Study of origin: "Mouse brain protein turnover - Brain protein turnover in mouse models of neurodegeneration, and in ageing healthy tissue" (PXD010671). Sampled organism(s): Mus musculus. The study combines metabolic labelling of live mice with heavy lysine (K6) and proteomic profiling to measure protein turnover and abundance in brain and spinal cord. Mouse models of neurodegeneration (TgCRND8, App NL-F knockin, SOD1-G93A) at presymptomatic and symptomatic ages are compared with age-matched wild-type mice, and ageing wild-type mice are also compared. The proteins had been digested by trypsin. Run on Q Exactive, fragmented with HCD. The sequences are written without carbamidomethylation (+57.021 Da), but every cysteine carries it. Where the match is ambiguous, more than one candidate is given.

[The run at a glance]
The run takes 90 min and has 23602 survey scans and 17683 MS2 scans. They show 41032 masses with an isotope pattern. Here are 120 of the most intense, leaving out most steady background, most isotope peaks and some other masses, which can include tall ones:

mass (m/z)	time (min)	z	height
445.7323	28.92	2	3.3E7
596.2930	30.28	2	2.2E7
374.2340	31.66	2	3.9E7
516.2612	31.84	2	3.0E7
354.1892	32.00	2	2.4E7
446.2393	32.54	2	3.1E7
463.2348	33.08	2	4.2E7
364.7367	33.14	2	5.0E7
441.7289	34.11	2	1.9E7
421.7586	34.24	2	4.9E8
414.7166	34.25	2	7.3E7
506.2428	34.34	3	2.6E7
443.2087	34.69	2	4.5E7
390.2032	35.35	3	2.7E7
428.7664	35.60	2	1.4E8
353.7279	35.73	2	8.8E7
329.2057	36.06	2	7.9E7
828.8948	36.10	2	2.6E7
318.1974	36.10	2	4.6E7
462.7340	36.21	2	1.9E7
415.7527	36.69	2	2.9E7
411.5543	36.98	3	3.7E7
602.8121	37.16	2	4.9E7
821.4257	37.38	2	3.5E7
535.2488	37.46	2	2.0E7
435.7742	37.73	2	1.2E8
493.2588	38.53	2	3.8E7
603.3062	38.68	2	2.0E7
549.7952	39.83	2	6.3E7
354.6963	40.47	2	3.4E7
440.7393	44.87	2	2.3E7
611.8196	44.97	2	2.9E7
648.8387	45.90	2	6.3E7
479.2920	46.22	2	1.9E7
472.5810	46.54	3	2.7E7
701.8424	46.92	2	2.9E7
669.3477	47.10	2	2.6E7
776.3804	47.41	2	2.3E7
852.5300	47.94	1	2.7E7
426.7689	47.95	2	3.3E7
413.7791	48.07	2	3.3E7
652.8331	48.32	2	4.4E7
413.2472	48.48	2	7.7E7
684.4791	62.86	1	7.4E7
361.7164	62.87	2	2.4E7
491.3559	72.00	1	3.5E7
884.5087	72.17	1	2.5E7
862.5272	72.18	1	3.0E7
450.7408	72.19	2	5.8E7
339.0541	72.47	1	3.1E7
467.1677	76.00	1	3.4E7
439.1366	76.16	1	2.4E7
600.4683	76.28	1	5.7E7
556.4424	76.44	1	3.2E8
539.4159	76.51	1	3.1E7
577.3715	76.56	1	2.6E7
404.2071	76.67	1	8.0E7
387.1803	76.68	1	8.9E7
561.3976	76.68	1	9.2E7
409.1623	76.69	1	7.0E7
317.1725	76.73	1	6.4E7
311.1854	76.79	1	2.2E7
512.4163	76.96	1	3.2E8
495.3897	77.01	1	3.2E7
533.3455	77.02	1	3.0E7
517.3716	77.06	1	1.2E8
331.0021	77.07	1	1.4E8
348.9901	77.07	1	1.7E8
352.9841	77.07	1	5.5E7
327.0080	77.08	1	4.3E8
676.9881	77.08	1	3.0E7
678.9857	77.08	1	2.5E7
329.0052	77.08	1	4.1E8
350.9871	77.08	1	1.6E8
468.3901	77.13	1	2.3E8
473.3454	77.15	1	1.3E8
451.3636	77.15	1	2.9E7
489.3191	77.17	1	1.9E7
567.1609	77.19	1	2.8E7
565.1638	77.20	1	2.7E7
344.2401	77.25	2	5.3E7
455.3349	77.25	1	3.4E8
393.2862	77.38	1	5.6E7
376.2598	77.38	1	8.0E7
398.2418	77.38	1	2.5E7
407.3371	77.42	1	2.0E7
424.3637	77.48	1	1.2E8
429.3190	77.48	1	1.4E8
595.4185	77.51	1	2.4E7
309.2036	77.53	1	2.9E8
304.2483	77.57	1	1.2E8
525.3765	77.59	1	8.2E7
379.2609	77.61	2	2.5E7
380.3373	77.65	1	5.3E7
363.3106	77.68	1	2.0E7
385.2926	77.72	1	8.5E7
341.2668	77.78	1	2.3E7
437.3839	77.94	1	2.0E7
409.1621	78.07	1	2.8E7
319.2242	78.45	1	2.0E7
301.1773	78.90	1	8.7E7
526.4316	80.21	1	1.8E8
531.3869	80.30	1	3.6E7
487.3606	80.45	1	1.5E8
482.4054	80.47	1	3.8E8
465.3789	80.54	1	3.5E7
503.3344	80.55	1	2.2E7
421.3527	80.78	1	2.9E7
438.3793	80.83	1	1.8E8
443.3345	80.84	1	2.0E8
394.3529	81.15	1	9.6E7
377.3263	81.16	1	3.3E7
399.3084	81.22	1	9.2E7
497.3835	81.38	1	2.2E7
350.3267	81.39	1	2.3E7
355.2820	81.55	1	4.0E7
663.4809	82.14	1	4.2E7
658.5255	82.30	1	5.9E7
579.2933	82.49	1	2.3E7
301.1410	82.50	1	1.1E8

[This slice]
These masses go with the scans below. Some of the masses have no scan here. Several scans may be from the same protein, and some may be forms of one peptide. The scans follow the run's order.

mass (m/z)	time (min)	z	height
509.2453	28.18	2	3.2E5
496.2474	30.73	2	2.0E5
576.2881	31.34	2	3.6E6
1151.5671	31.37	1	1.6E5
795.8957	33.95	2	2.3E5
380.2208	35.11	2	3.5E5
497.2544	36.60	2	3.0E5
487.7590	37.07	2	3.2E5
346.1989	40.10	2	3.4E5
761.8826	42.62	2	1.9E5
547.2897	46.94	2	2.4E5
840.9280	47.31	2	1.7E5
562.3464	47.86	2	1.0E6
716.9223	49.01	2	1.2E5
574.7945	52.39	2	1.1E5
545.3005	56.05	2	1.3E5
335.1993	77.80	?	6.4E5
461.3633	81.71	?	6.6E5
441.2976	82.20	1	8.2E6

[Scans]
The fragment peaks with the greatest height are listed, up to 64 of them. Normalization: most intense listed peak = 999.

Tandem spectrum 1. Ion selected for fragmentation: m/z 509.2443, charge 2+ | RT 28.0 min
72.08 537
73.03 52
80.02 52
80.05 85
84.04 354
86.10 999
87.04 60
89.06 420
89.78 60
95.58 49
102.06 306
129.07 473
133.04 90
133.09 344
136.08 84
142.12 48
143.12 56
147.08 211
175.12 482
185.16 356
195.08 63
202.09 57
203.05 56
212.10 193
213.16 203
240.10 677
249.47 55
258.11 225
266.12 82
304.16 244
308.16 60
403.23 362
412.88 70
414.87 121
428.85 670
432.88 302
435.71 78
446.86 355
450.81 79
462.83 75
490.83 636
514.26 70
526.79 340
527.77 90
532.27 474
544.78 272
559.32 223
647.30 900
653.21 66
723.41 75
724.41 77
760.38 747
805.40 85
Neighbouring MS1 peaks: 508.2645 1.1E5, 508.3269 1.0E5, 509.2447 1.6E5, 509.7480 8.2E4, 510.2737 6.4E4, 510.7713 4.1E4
Fragment annotation: 175.12 y1 +R, 304.16 y2 +E, 403.23 y3 +V, 532.27 y4 +E, 647.30 y5 +D, 760.38 y6 +L, 258.11 b2 +EQ, 514.26 y4-H2O, 435.71 y7-H2O++, 240.10 b2-H2O, 102.06 a1, 72.08 immonium V, 84.04 immonium E-H2O, 86.10 immonium L/I
Top hit: EQLDEVER (confident)
Source protein: Intersectin-1 (Itsn1, Q9Z0R4)

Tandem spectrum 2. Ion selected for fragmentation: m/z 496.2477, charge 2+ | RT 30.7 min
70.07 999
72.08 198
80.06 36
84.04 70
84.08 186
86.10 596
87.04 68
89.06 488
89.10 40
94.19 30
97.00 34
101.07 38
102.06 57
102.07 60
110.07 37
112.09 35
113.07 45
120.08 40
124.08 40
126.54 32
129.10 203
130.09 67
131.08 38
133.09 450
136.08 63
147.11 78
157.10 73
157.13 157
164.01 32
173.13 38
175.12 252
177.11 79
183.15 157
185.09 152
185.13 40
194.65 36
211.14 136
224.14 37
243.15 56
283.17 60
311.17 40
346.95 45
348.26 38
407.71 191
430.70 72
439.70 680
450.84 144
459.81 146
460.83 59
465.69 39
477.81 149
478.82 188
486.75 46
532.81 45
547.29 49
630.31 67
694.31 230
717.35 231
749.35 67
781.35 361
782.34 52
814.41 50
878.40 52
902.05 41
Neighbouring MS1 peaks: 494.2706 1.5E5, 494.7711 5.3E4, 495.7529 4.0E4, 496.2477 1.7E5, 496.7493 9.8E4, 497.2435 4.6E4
Fragment annotation: 175.12 y1 +R, 694.31 y6, 781.35 y7 +S, 878.40 y8 +P, 439.70 y8++, 211.14 b2 +LP, 630.31 y6-CH4SO, 717.35 y7-CH4SO, 407.71 y8-CH4SO++, 430.70 y8-H2O++, 183.15 a2, 157.10 internal-PS-CO, 185.09 internal-PS, 70.07 immonium P, 72.08 immonium V, 86.10 immonium L/I, 112.09 immonium R-NH3
Top hit: LPSGTVM(+15.99)DR (tentative)
Source protein: Ubiquitin conjugation factor E4 B (Ube4b, Q9ES00), if the peptide is right

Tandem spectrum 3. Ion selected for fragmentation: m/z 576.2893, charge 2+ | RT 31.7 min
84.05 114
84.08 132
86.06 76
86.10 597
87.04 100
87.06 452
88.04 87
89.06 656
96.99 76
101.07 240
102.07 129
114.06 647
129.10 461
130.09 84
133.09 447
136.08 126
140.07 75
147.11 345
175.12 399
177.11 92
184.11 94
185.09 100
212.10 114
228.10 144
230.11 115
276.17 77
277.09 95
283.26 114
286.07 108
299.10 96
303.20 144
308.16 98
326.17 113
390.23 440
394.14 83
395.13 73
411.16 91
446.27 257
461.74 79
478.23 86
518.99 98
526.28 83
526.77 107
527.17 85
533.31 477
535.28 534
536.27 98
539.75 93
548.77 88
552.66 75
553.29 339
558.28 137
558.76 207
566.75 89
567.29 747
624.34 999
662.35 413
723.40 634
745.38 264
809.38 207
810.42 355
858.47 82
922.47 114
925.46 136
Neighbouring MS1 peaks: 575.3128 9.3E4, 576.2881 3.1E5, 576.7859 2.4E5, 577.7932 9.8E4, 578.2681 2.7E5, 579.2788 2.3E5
Fragment annotation: 175.12 y1 +R, 276.17 y2 +T, 446.27 y4 +GI, 533.31 y5 +S, 662.35 y6 +E, 809.38 y7 +M(+15.99), 922.47 y8 +L, 461.74 y8++, 230.11 b2 +QT, 745.38 y7-CH4SO, 858.47 y8-CH4SO, 212.10 b2-H2O, 326.17 b3-NH3, 101.07 a1, 567.29 precursor-H2O++, 84.05 immonium E-H2O, 86.10 immonium L/I
Top hit: QTLM(+15.99)ESGITR (confident)
Source protein: Phosphoinositide 3-kinase regulatory subunit 4 (Pik3r4, Q8VD65)

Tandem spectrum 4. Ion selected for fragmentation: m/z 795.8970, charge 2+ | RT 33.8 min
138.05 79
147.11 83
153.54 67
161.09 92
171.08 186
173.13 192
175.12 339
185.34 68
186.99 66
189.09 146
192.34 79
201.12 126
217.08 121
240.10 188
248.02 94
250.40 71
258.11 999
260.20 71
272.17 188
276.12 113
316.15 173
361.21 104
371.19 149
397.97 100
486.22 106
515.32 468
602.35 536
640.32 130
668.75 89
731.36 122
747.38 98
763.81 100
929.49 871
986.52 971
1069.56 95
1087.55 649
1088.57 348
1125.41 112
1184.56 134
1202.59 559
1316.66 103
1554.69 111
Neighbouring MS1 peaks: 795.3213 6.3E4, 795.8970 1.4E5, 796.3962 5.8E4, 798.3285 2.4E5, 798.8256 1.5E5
Fragment annotation: 147.11 y1 +K, 260.20 y2 +L, 515.32 y5 +PAS, 602.35 y6 +S, 929.49 y9 +PTE, 986.52 y10 +G, 1087.55 y11 +T, 1202.59 y12 +D, 189.09 b2 +ST, 276.12 b3 +S, 1069.56 y11-H2O, 1184.56 y12-H2O, 171.08 b2-H2O, 258.11 b3-H2O, 371.19 b4-H2O, 486.22 b5-H2O, 161.09 a2, 173.13 internal-SI-CO, 201.12 internal-SI, 217.08 internal-DT, 316.15 internal-SID
Top hit: STSIDTGPTESPASLK (confident)
Source protein: Intersectin-1 (Itsn1, Q9Z0R4)

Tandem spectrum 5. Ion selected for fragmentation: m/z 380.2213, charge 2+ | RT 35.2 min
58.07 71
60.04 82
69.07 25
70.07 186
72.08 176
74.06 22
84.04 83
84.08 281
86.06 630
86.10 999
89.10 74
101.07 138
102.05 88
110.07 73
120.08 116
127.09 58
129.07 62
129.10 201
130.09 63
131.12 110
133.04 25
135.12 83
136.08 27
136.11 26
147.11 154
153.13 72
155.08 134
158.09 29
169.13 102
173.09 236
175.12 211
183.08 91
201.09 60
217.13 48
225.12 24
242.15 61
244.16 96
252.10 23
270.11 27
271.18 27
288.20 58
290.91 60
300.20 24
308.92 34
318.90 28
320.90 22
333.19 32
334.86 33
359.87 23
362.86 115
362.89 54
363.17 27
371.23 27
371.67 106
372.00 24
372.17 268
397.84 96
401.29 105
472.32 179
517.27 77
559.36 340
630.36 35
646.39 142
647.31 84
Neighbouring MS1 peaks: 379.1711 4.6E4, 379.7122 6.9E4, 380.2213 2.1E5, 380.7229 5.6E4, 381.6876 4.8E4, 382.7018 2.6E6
Fragment annotation: 175.12 y1 +R, 288.20 y2 +L, 401.29 y3 +L, 472.32 y4 +A, 559.36 y5 +S, 201.09 b2 +AE, 158.09 y1-NH3, 271.18 y2-NH3, 183.08 b2-H2O, 270.11 b3-H2O, 173.09 a2, 60.04 immonium S, 84.04 immonium E-H2O, 86.10 immonium L/I, 102.05 immonium E
Top hit: AESALLR (confident)
Source protein: Coiled-coil and C2 domain-containing protein 2A (Cc2d2a, Q8CFW7)

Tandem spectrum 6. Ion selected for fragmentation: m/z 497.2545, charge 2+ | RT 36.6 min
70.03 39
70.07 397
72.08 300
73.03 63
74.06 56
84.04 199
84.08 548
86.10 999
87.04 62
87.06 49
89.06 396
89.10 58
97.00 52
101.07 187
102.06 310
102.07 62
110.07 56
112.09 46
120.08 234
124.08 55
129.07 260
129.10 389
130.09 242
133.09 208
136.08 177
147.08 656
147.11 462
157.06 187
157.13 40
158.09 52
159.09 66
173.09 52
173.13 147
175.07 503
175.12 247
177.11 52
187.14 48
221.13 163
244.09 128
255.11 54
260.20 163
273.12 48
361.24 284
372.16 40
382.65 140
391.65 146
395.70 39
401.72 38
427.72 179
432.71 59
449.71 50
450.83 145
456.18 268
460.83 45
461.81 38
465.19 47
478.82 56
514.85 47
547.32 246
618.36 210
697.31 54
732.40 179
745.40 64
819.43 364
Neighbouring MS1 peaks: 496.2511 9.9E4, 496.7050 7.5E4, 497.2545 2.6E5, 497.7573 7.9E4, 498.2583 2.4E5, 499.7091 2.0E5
Fragment annotation: 147.11 y1 +K, 260.20 y2 +L, 361.24 y3 +T, 547.32 y4 +W, 618.36 y5 +A, 732.40 y6 +N, 819.43 y7 +S, 175.07 b2 +SS, 129.10 y1-H2O, 130.09 y1-NH3, 157.06 b2-H2O, 244.09 b3-H2O, 147.08 a2, 255.11 internal-SNA-H2O, 273.12 internal-SNA, 372.16 internal-NAW, 74.06 immonium T, 84.08 immonium K-NH3, 86.10 immonium L/I, 87.06 immonium N, 159.09 immonium W
Top hit: SSSNAWTLK (confident)
Source protein: Phosphoinositide 3-kinase regulatory subunit 4 (Pik3r4, Q8VD65)

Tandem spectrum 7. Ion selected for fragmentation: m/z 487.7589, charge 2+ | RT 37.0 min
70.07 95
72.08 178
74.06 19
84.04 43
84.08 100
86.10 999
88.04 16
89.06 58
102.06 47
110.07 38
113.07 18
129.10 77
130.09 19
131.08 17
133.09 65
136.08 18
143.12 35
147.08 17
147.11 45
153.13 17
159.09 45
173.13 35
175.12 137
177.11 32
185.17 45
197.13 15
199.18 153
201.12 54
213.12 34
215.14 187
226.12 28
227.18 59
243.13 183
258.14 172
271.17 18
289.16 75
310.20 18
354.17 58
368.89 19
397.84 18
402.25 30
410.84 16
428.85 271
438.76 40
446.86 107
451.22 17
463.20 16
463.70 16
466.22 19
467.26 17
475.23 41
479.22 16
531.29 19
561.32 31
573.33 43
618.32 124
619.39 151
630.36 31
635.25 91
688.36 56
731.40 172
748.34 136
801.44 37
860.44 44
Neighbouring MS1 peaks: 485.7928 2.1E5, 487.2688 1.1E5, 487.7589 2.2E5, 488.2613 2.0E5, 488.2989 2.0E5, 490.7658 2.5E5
Fragment annotation: 175.12 y1 +R, 289.16 y2 +N, 475.23 y4 +AD, 635.25 y5 +C, 748.34 y6 +L, 227.18 b2 +LI, 199.18 a2, 86.10 immonium L/I, 88.04 immonium D
Top hit: LILCADNR (confident)
Source protein: Diacylglycerol kinase delta (Dgkd, E9PUQ8)
Looks chimeric with: IEISELNR, charge 2, m/z 487.27; its peaks: 243.13 b2, 402.25 y3, 531.29 y4, 618.32 y5, 731.40 y6, 860.44 y7

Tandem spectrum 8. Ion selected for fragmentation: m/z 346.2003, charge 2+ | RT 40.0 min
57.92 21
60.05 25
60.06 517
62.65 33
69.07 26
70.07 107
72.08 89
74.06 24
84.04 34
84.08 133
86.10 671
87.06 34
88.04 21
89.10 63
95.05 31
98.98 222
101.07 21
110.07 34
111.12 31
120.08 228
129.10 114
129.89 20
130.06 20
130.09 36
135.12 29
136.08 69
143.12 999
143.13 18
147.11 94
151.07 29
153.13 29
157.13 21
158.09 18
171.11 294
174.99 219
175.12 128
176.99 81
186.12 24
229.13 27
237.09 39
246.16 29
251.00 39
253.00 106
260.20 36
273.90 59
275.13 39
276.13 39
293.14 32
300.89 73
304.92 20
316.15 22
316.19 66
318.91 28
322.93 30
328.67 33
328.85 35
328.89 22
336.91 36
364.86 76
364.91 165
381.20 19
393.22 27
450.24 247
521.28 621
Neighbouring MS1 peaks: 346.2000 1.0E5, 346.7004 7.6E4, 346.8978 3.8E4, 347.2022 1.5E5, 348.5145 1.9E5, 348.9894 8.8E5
Fragment annotation: 175.12 y1 +R, 246.16 y2 +A, 393.22 y3 +F, 450.24 y4 +G, 521.28 y5 +A, 171.11 b2 +GL, 158.09 y1-NH3, 229.13 y2-NH3, 143.12 a2, 276.13 internal-AGF, 86.10 immonium L/I, 120.08 immonium F
Top hit: GLAGFAR (fairly confident)
Source protein: Rho family-interacting cell polarization regulator 1 (Ripor1, Q68FE6) (or a close relative)

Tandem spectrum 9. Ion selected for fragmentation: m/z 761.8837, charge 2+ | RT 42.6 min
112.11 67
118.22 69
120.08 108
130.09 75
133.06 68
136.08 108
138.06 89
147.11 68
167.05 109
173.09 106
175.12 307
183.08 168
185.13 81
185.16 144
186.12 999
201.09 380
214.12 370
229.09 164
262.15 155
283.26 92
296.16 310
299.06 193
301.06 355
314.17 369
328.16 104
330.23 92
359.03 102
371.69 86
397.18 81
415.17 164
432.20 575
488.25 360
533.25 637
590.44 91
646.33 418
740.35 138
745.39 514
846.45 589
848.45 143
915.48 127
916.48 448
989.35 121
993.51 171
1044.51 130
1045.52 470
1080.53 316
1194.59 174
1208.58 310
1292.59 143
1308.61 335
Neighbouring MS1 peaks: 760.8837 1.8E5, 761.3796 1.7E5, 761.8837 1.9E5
Fragment annotation: 175.12 y1 +R, 432.20 y3 +PC, 533.25 y4 +T, 646.33 y5 +I, 745.39 y6 +V, 846.45 y7 +T, 993.51 y8 +F, 1080.53 y9 +S, 1194.59 y10 +N, 1308.61 y11 +N, 214.12 b2 +NV, 328.16 b3 +N, 415.17 y3-NH3, 488.25 y8-H2O++, 186.12 a2, 229.09 internal-NN, 120.08 immonium F
Top hit: NVNNSFTVITPCR isolated at M+1 (confident)
Source protein: Diacylglycerol kinase delta (Dgkd, E9PUQ8)

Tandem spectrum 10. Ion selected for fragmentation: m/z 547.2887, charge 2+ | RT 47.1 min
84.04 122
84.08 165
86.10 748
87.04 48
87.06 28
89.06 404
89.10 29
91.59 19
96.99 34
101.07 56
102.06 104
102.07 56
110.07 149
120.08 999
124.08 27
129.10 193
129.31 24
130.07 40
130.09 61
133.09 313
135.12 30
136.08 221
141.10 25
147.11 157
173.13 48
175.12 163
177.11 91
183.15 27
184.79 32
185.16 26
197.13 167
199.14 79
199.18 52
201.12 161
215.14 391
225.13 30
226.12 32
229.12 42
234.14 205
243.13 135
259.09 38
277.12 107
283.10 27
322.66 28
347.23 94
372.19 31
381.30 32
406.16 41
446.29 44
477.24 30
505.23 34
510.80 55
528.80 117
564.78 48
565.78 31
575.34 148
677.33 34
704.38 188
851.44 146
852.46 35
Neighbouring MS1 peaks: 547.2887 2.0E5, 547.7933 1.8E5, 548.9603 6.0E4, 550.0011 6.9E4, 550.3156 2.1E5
Fragment annotation: 147.11 y1 +K, 234.14 y2 +S, 347.23 y3 +I, 446.29 y4 +V, 575.34 y5 +E, 704.38 y6 +E, 851.44 y7 +F, 243.13 b2 +EL, 129.10 y1-H2O, 130.09 y1-NH3, 225.13 b2-H2O, 372.19 b3-H2O, 102.06 a1, 215.14 a2, 173.13 internal-IS-CO, 201.12 internal-IS, 229.12 internal-EV, 259.09 internal-EE, 277.12 internal-FE, 406.16 internal-FEE, 505.23 internal-FEEV, 84.04 immonium E-H2O, 84.08 immonium K-NH3, 86.10 immonium L/I, 120.08 immonium F
Top hit: ELFEEVISK (confident)
Source protein: Ubiquitin conjugation factor E4 B (Ube4b, Q9ES00)

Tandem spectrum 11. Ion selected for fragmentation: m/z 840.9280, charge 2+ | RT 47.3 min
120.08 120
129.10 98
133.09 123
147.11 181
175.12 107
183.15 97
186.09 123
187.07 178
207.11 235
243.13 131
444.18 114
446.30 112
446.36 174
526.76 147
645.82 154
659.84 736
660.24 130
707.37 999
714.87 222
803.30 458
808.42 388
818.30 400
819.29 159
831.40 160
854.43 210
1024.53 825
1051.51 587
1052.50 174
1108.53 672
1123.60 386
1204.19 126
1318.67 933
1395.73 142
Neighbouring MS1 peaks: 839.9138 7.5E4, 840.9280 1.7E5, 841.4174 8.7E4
Fragment annotation: 147.11 y1 +K, 707.37 y6, 854.43 y7 +F, 1024.53 y9 +GL, 1123.60 y10 +V, 1395.73 y13 +SGQ, 187.07 b2 +GE, 129.10 y1-H2O, 120.08 immonium F
Top hit: GEVSGQVGLFPSNYVK (fairly confident)
Source protein: Intersectin-1 (Itsn1, Q9Z0R4)

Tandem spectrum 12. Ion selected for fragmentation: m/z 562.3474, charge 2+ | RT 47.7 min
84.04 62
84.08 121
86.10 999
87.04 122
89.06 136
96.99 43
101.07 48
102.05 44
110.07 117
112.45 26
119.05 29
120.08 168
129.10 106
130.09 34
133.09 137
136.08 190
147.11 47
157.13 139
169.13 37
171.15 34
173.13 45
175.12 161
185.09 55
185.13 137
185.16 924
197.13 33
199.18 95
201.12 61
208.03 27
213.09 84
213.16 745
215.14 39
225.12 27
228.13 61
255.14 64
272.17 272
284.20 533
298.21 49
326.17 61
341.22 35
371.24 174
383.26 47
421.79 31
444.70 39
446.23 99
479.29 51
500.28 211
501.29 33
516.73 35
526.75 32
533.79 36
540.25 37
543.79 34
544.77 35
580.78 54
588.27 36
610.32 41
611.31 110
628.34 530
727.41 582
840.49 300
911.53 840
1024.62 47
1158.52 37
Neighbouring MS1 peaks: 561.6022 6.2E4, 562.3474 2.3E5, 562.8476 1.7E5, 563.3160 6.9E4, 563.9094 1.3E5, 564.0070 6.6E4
Fragment annotation: 175.12 y1 +R, 272.17 y2 +P, 371.24 y3 +V, 500.28 y4 +E, 628.34 y5 +Q, 727.41 y6 +V, 840.49 y7 +L, 911.53 y8 +A, 1024.62 y9 +L, 213.16 b2 +VL, 284.20 b3 +A, 255.14 y2-NH3, 611.31 y5-NH3, 185.16 a2, 157.13 internal-LA-CO, 169.13 internal-VP-CO, 185.13 internal-LA, 197.13 internal-VP, 228.13 internal-VQ, 298.21 internal-LAL, 326.17 internal-EVP, 341.22 internal-LVQ, 84.04 immonium E-H2O, 86.10 immonium L/I, 101.07 immonium Q, 102.05 immonium E
Top hit: VLALVQEVPR (confident)
Source protein: Phosphoinositide 3-kinase regulatory subunit 4 (Pik3r4, Q8VD65)

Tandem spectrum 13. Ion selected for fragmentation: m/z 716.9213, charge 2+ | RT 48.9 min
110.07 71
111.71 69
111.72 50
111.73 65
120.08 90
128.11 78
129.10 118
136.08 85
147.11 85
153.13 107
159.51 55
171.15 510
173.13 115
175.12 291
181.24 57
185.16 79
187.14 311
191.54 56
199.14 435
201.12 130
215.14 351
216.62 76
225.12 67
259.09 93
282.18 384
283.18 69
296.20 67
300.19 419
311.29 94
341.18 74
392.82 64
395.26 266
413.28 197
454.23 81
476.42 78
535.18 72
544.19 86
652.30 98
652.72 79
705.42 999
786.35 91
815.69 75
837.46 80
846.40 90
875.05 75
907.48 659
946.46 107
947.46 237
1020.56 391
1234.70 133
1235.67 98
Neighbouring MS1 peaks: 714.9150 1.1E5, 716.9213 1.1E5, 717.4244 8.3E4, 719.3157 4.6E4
Fragment annotation: 153.13 y1 +K(+6.02), 705.42 y6, 907.48 y8 +SD, 1020.56 y9 +L, 1234.70 y11 +TL, 199.14 b2 +VV, 300.19 b3 +T, 413.28 b4 +L, 282.18 b3-H2O, 395.26 b4-H2O, 171.15 a2, 173.13 internal-VT-CO, 187.14 internal-TL-CO, 201.12 internal-VT, 215.14 internal-TL, 454.23 internal-PENI
Top hit: VVTLLSDPENIVK(+6.02) (confident)
Source protein: Phosphoinositide 3-kinase regulatory subunit 4 (Pik3r4, Q8VD65)

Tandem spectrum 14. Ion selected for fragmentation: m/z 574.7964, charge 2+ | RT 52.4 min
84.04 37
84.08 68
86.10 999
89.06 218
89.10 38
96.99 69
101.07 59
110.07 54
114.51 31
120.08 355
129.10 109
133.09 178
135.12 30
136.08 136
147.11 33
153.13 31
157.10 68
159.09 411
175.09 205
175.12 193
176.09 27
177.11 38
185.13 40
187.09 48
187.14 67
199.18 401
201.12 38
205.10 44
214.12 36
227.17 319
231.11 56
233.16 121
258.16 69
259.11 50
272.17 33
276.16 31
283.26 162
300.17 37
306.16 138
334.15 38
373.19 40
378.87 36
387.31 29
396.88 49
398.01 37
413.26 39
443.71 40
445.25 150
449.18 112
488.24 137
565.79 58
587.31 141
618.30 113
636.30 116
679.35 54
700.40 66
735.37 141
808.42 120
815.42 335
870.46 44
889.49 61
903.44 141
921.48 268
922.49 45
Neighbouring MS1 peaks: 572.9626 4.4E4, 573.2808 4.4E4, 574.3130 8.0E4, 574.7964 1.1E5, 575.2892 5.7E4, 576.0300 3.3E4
Fragment annotation: 175.12 y1 +R, 488.24 y4 +SPE, 587.31 y5 +V, 700.40 y6 +L, 815.42 y7 +D, 334.15 b2 +FW, 449.18 b3 +D, 306.16 a2, 84.04 immonium E-H2O, 86.10 immonium L/I, 120.08 immonium F, 159.09 immonium W
Top hit: FWDLVSPER (fairly confident)
Source protein: Phosphoinositide 3-kinase regulatory subunit 4 (Pik3r4, Q8VD65)

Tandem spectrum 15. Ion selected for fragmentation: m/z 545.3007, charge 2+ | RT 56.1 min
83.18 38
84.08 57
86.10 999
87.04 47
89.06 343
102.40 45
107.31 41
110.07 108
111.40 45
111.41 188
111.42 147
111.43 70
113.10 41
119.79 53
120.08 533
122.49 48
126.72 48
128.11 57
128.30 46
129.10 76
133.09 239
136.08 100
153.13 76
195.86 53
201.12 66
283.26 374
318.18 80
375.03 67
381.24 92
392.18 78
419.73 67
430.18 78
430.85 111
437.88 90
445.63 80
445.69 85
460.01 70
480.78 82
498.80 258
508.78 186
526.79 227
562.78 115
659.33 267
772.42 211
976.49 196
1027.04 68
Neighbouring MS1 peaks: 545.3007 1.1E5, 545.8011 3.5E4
Fragment annotation: 153.13 y1 +K(+6.02), 381.24 y3 +LD, 659.33 y5 +YD, 772.42 y6 +L, 976.49 y8 +GF, 318.18 b3 +LGF, 392.18 internal-LYD, 86.10 immonium L/I, 120.08 immonium F, 136.08 immonium Y
Top hit: LGFLYDLDK(+6.02) (confident)
Source protein: Rho family-interacting cell polarization regulator 1 (Ripor1, Q68FE6)

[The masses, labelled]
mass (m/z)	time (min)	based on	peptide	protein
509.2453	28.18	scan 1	EQLDEVER	Itsn1
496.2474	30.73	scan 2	LPSGTVM(+15.99)DR (only a guess)	Ube4b, if the peptide is right
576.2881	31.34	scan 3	QTLM(+15.99)ESGITR	Pik3r4
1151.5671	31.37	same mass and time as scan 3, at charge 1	QTLM(+15.99)ESGITR	Pik3r4
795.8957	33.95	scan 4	STSIDTGPTESPASLK	Itsn1
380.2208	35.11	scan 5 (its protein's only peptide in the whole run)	AESALLR	Cc2d2a (rests on one peptide)
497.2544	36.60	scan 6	SSSNAWTLK	Pik3r4
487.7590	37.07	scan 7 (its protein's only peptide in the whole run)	LILCADNR	Dgkd (rests on one peptide)
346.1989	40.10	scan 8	GLAGFAR	Ripor1 (or a close relative)
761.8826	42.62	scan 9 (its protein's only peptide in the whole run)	NVNNSFTVITPCR isolated at M+1	Dgkd (rests on one peptide)
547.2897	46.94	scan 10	ELFEEVISK	Ube4b
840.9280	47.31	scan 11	GEVSGQVGLFPSNYVK	Itsn1
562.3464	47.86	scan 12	VLALVQEVPR	Pik3r4
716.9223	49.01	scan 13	VVTLLSDPENIVK(+6.02)	Pik3r4
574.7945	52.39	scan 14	FWDLVSPER	Pik3r4
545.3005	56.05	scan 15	LGFLYDLDK(+6.02)	Ripor1
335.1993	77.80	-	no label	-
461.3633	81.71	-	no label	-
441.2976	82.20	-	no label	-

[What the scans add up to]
- Scans 1, 4 and 11: 3 peptides of Intersectin-1 (Itsn1, Q9Z0R4). These scans cover residues 583-590, 969-984 and 1188-1203 of its 1714 residues.
- Scans 3, 6, 12, 13 and 14: 5 peptides of Phosphoinositide 3-kinase regulatory subunit 4 (Pik3r4, Q8VD65). These scans cover residues 444-453, 541-563, 1128-1136 and 1267-1275 of its 1358 residues.
- Scans 7 and 9: 2 peptides of Diacylglycerol kinase delta (Dgkd, E9PUQ8). These scans cover residues 110-122 and 124-131 of its 1220 residues.
- Scans 8 and 15: 2 peptides of Rho family-interacting cell polarization regulator 1 (Ripor1, Q68FE6). These scans cover residues 112-120 and 211-217 of its 1223 residues. 1 of the peptides could also come from a close relative.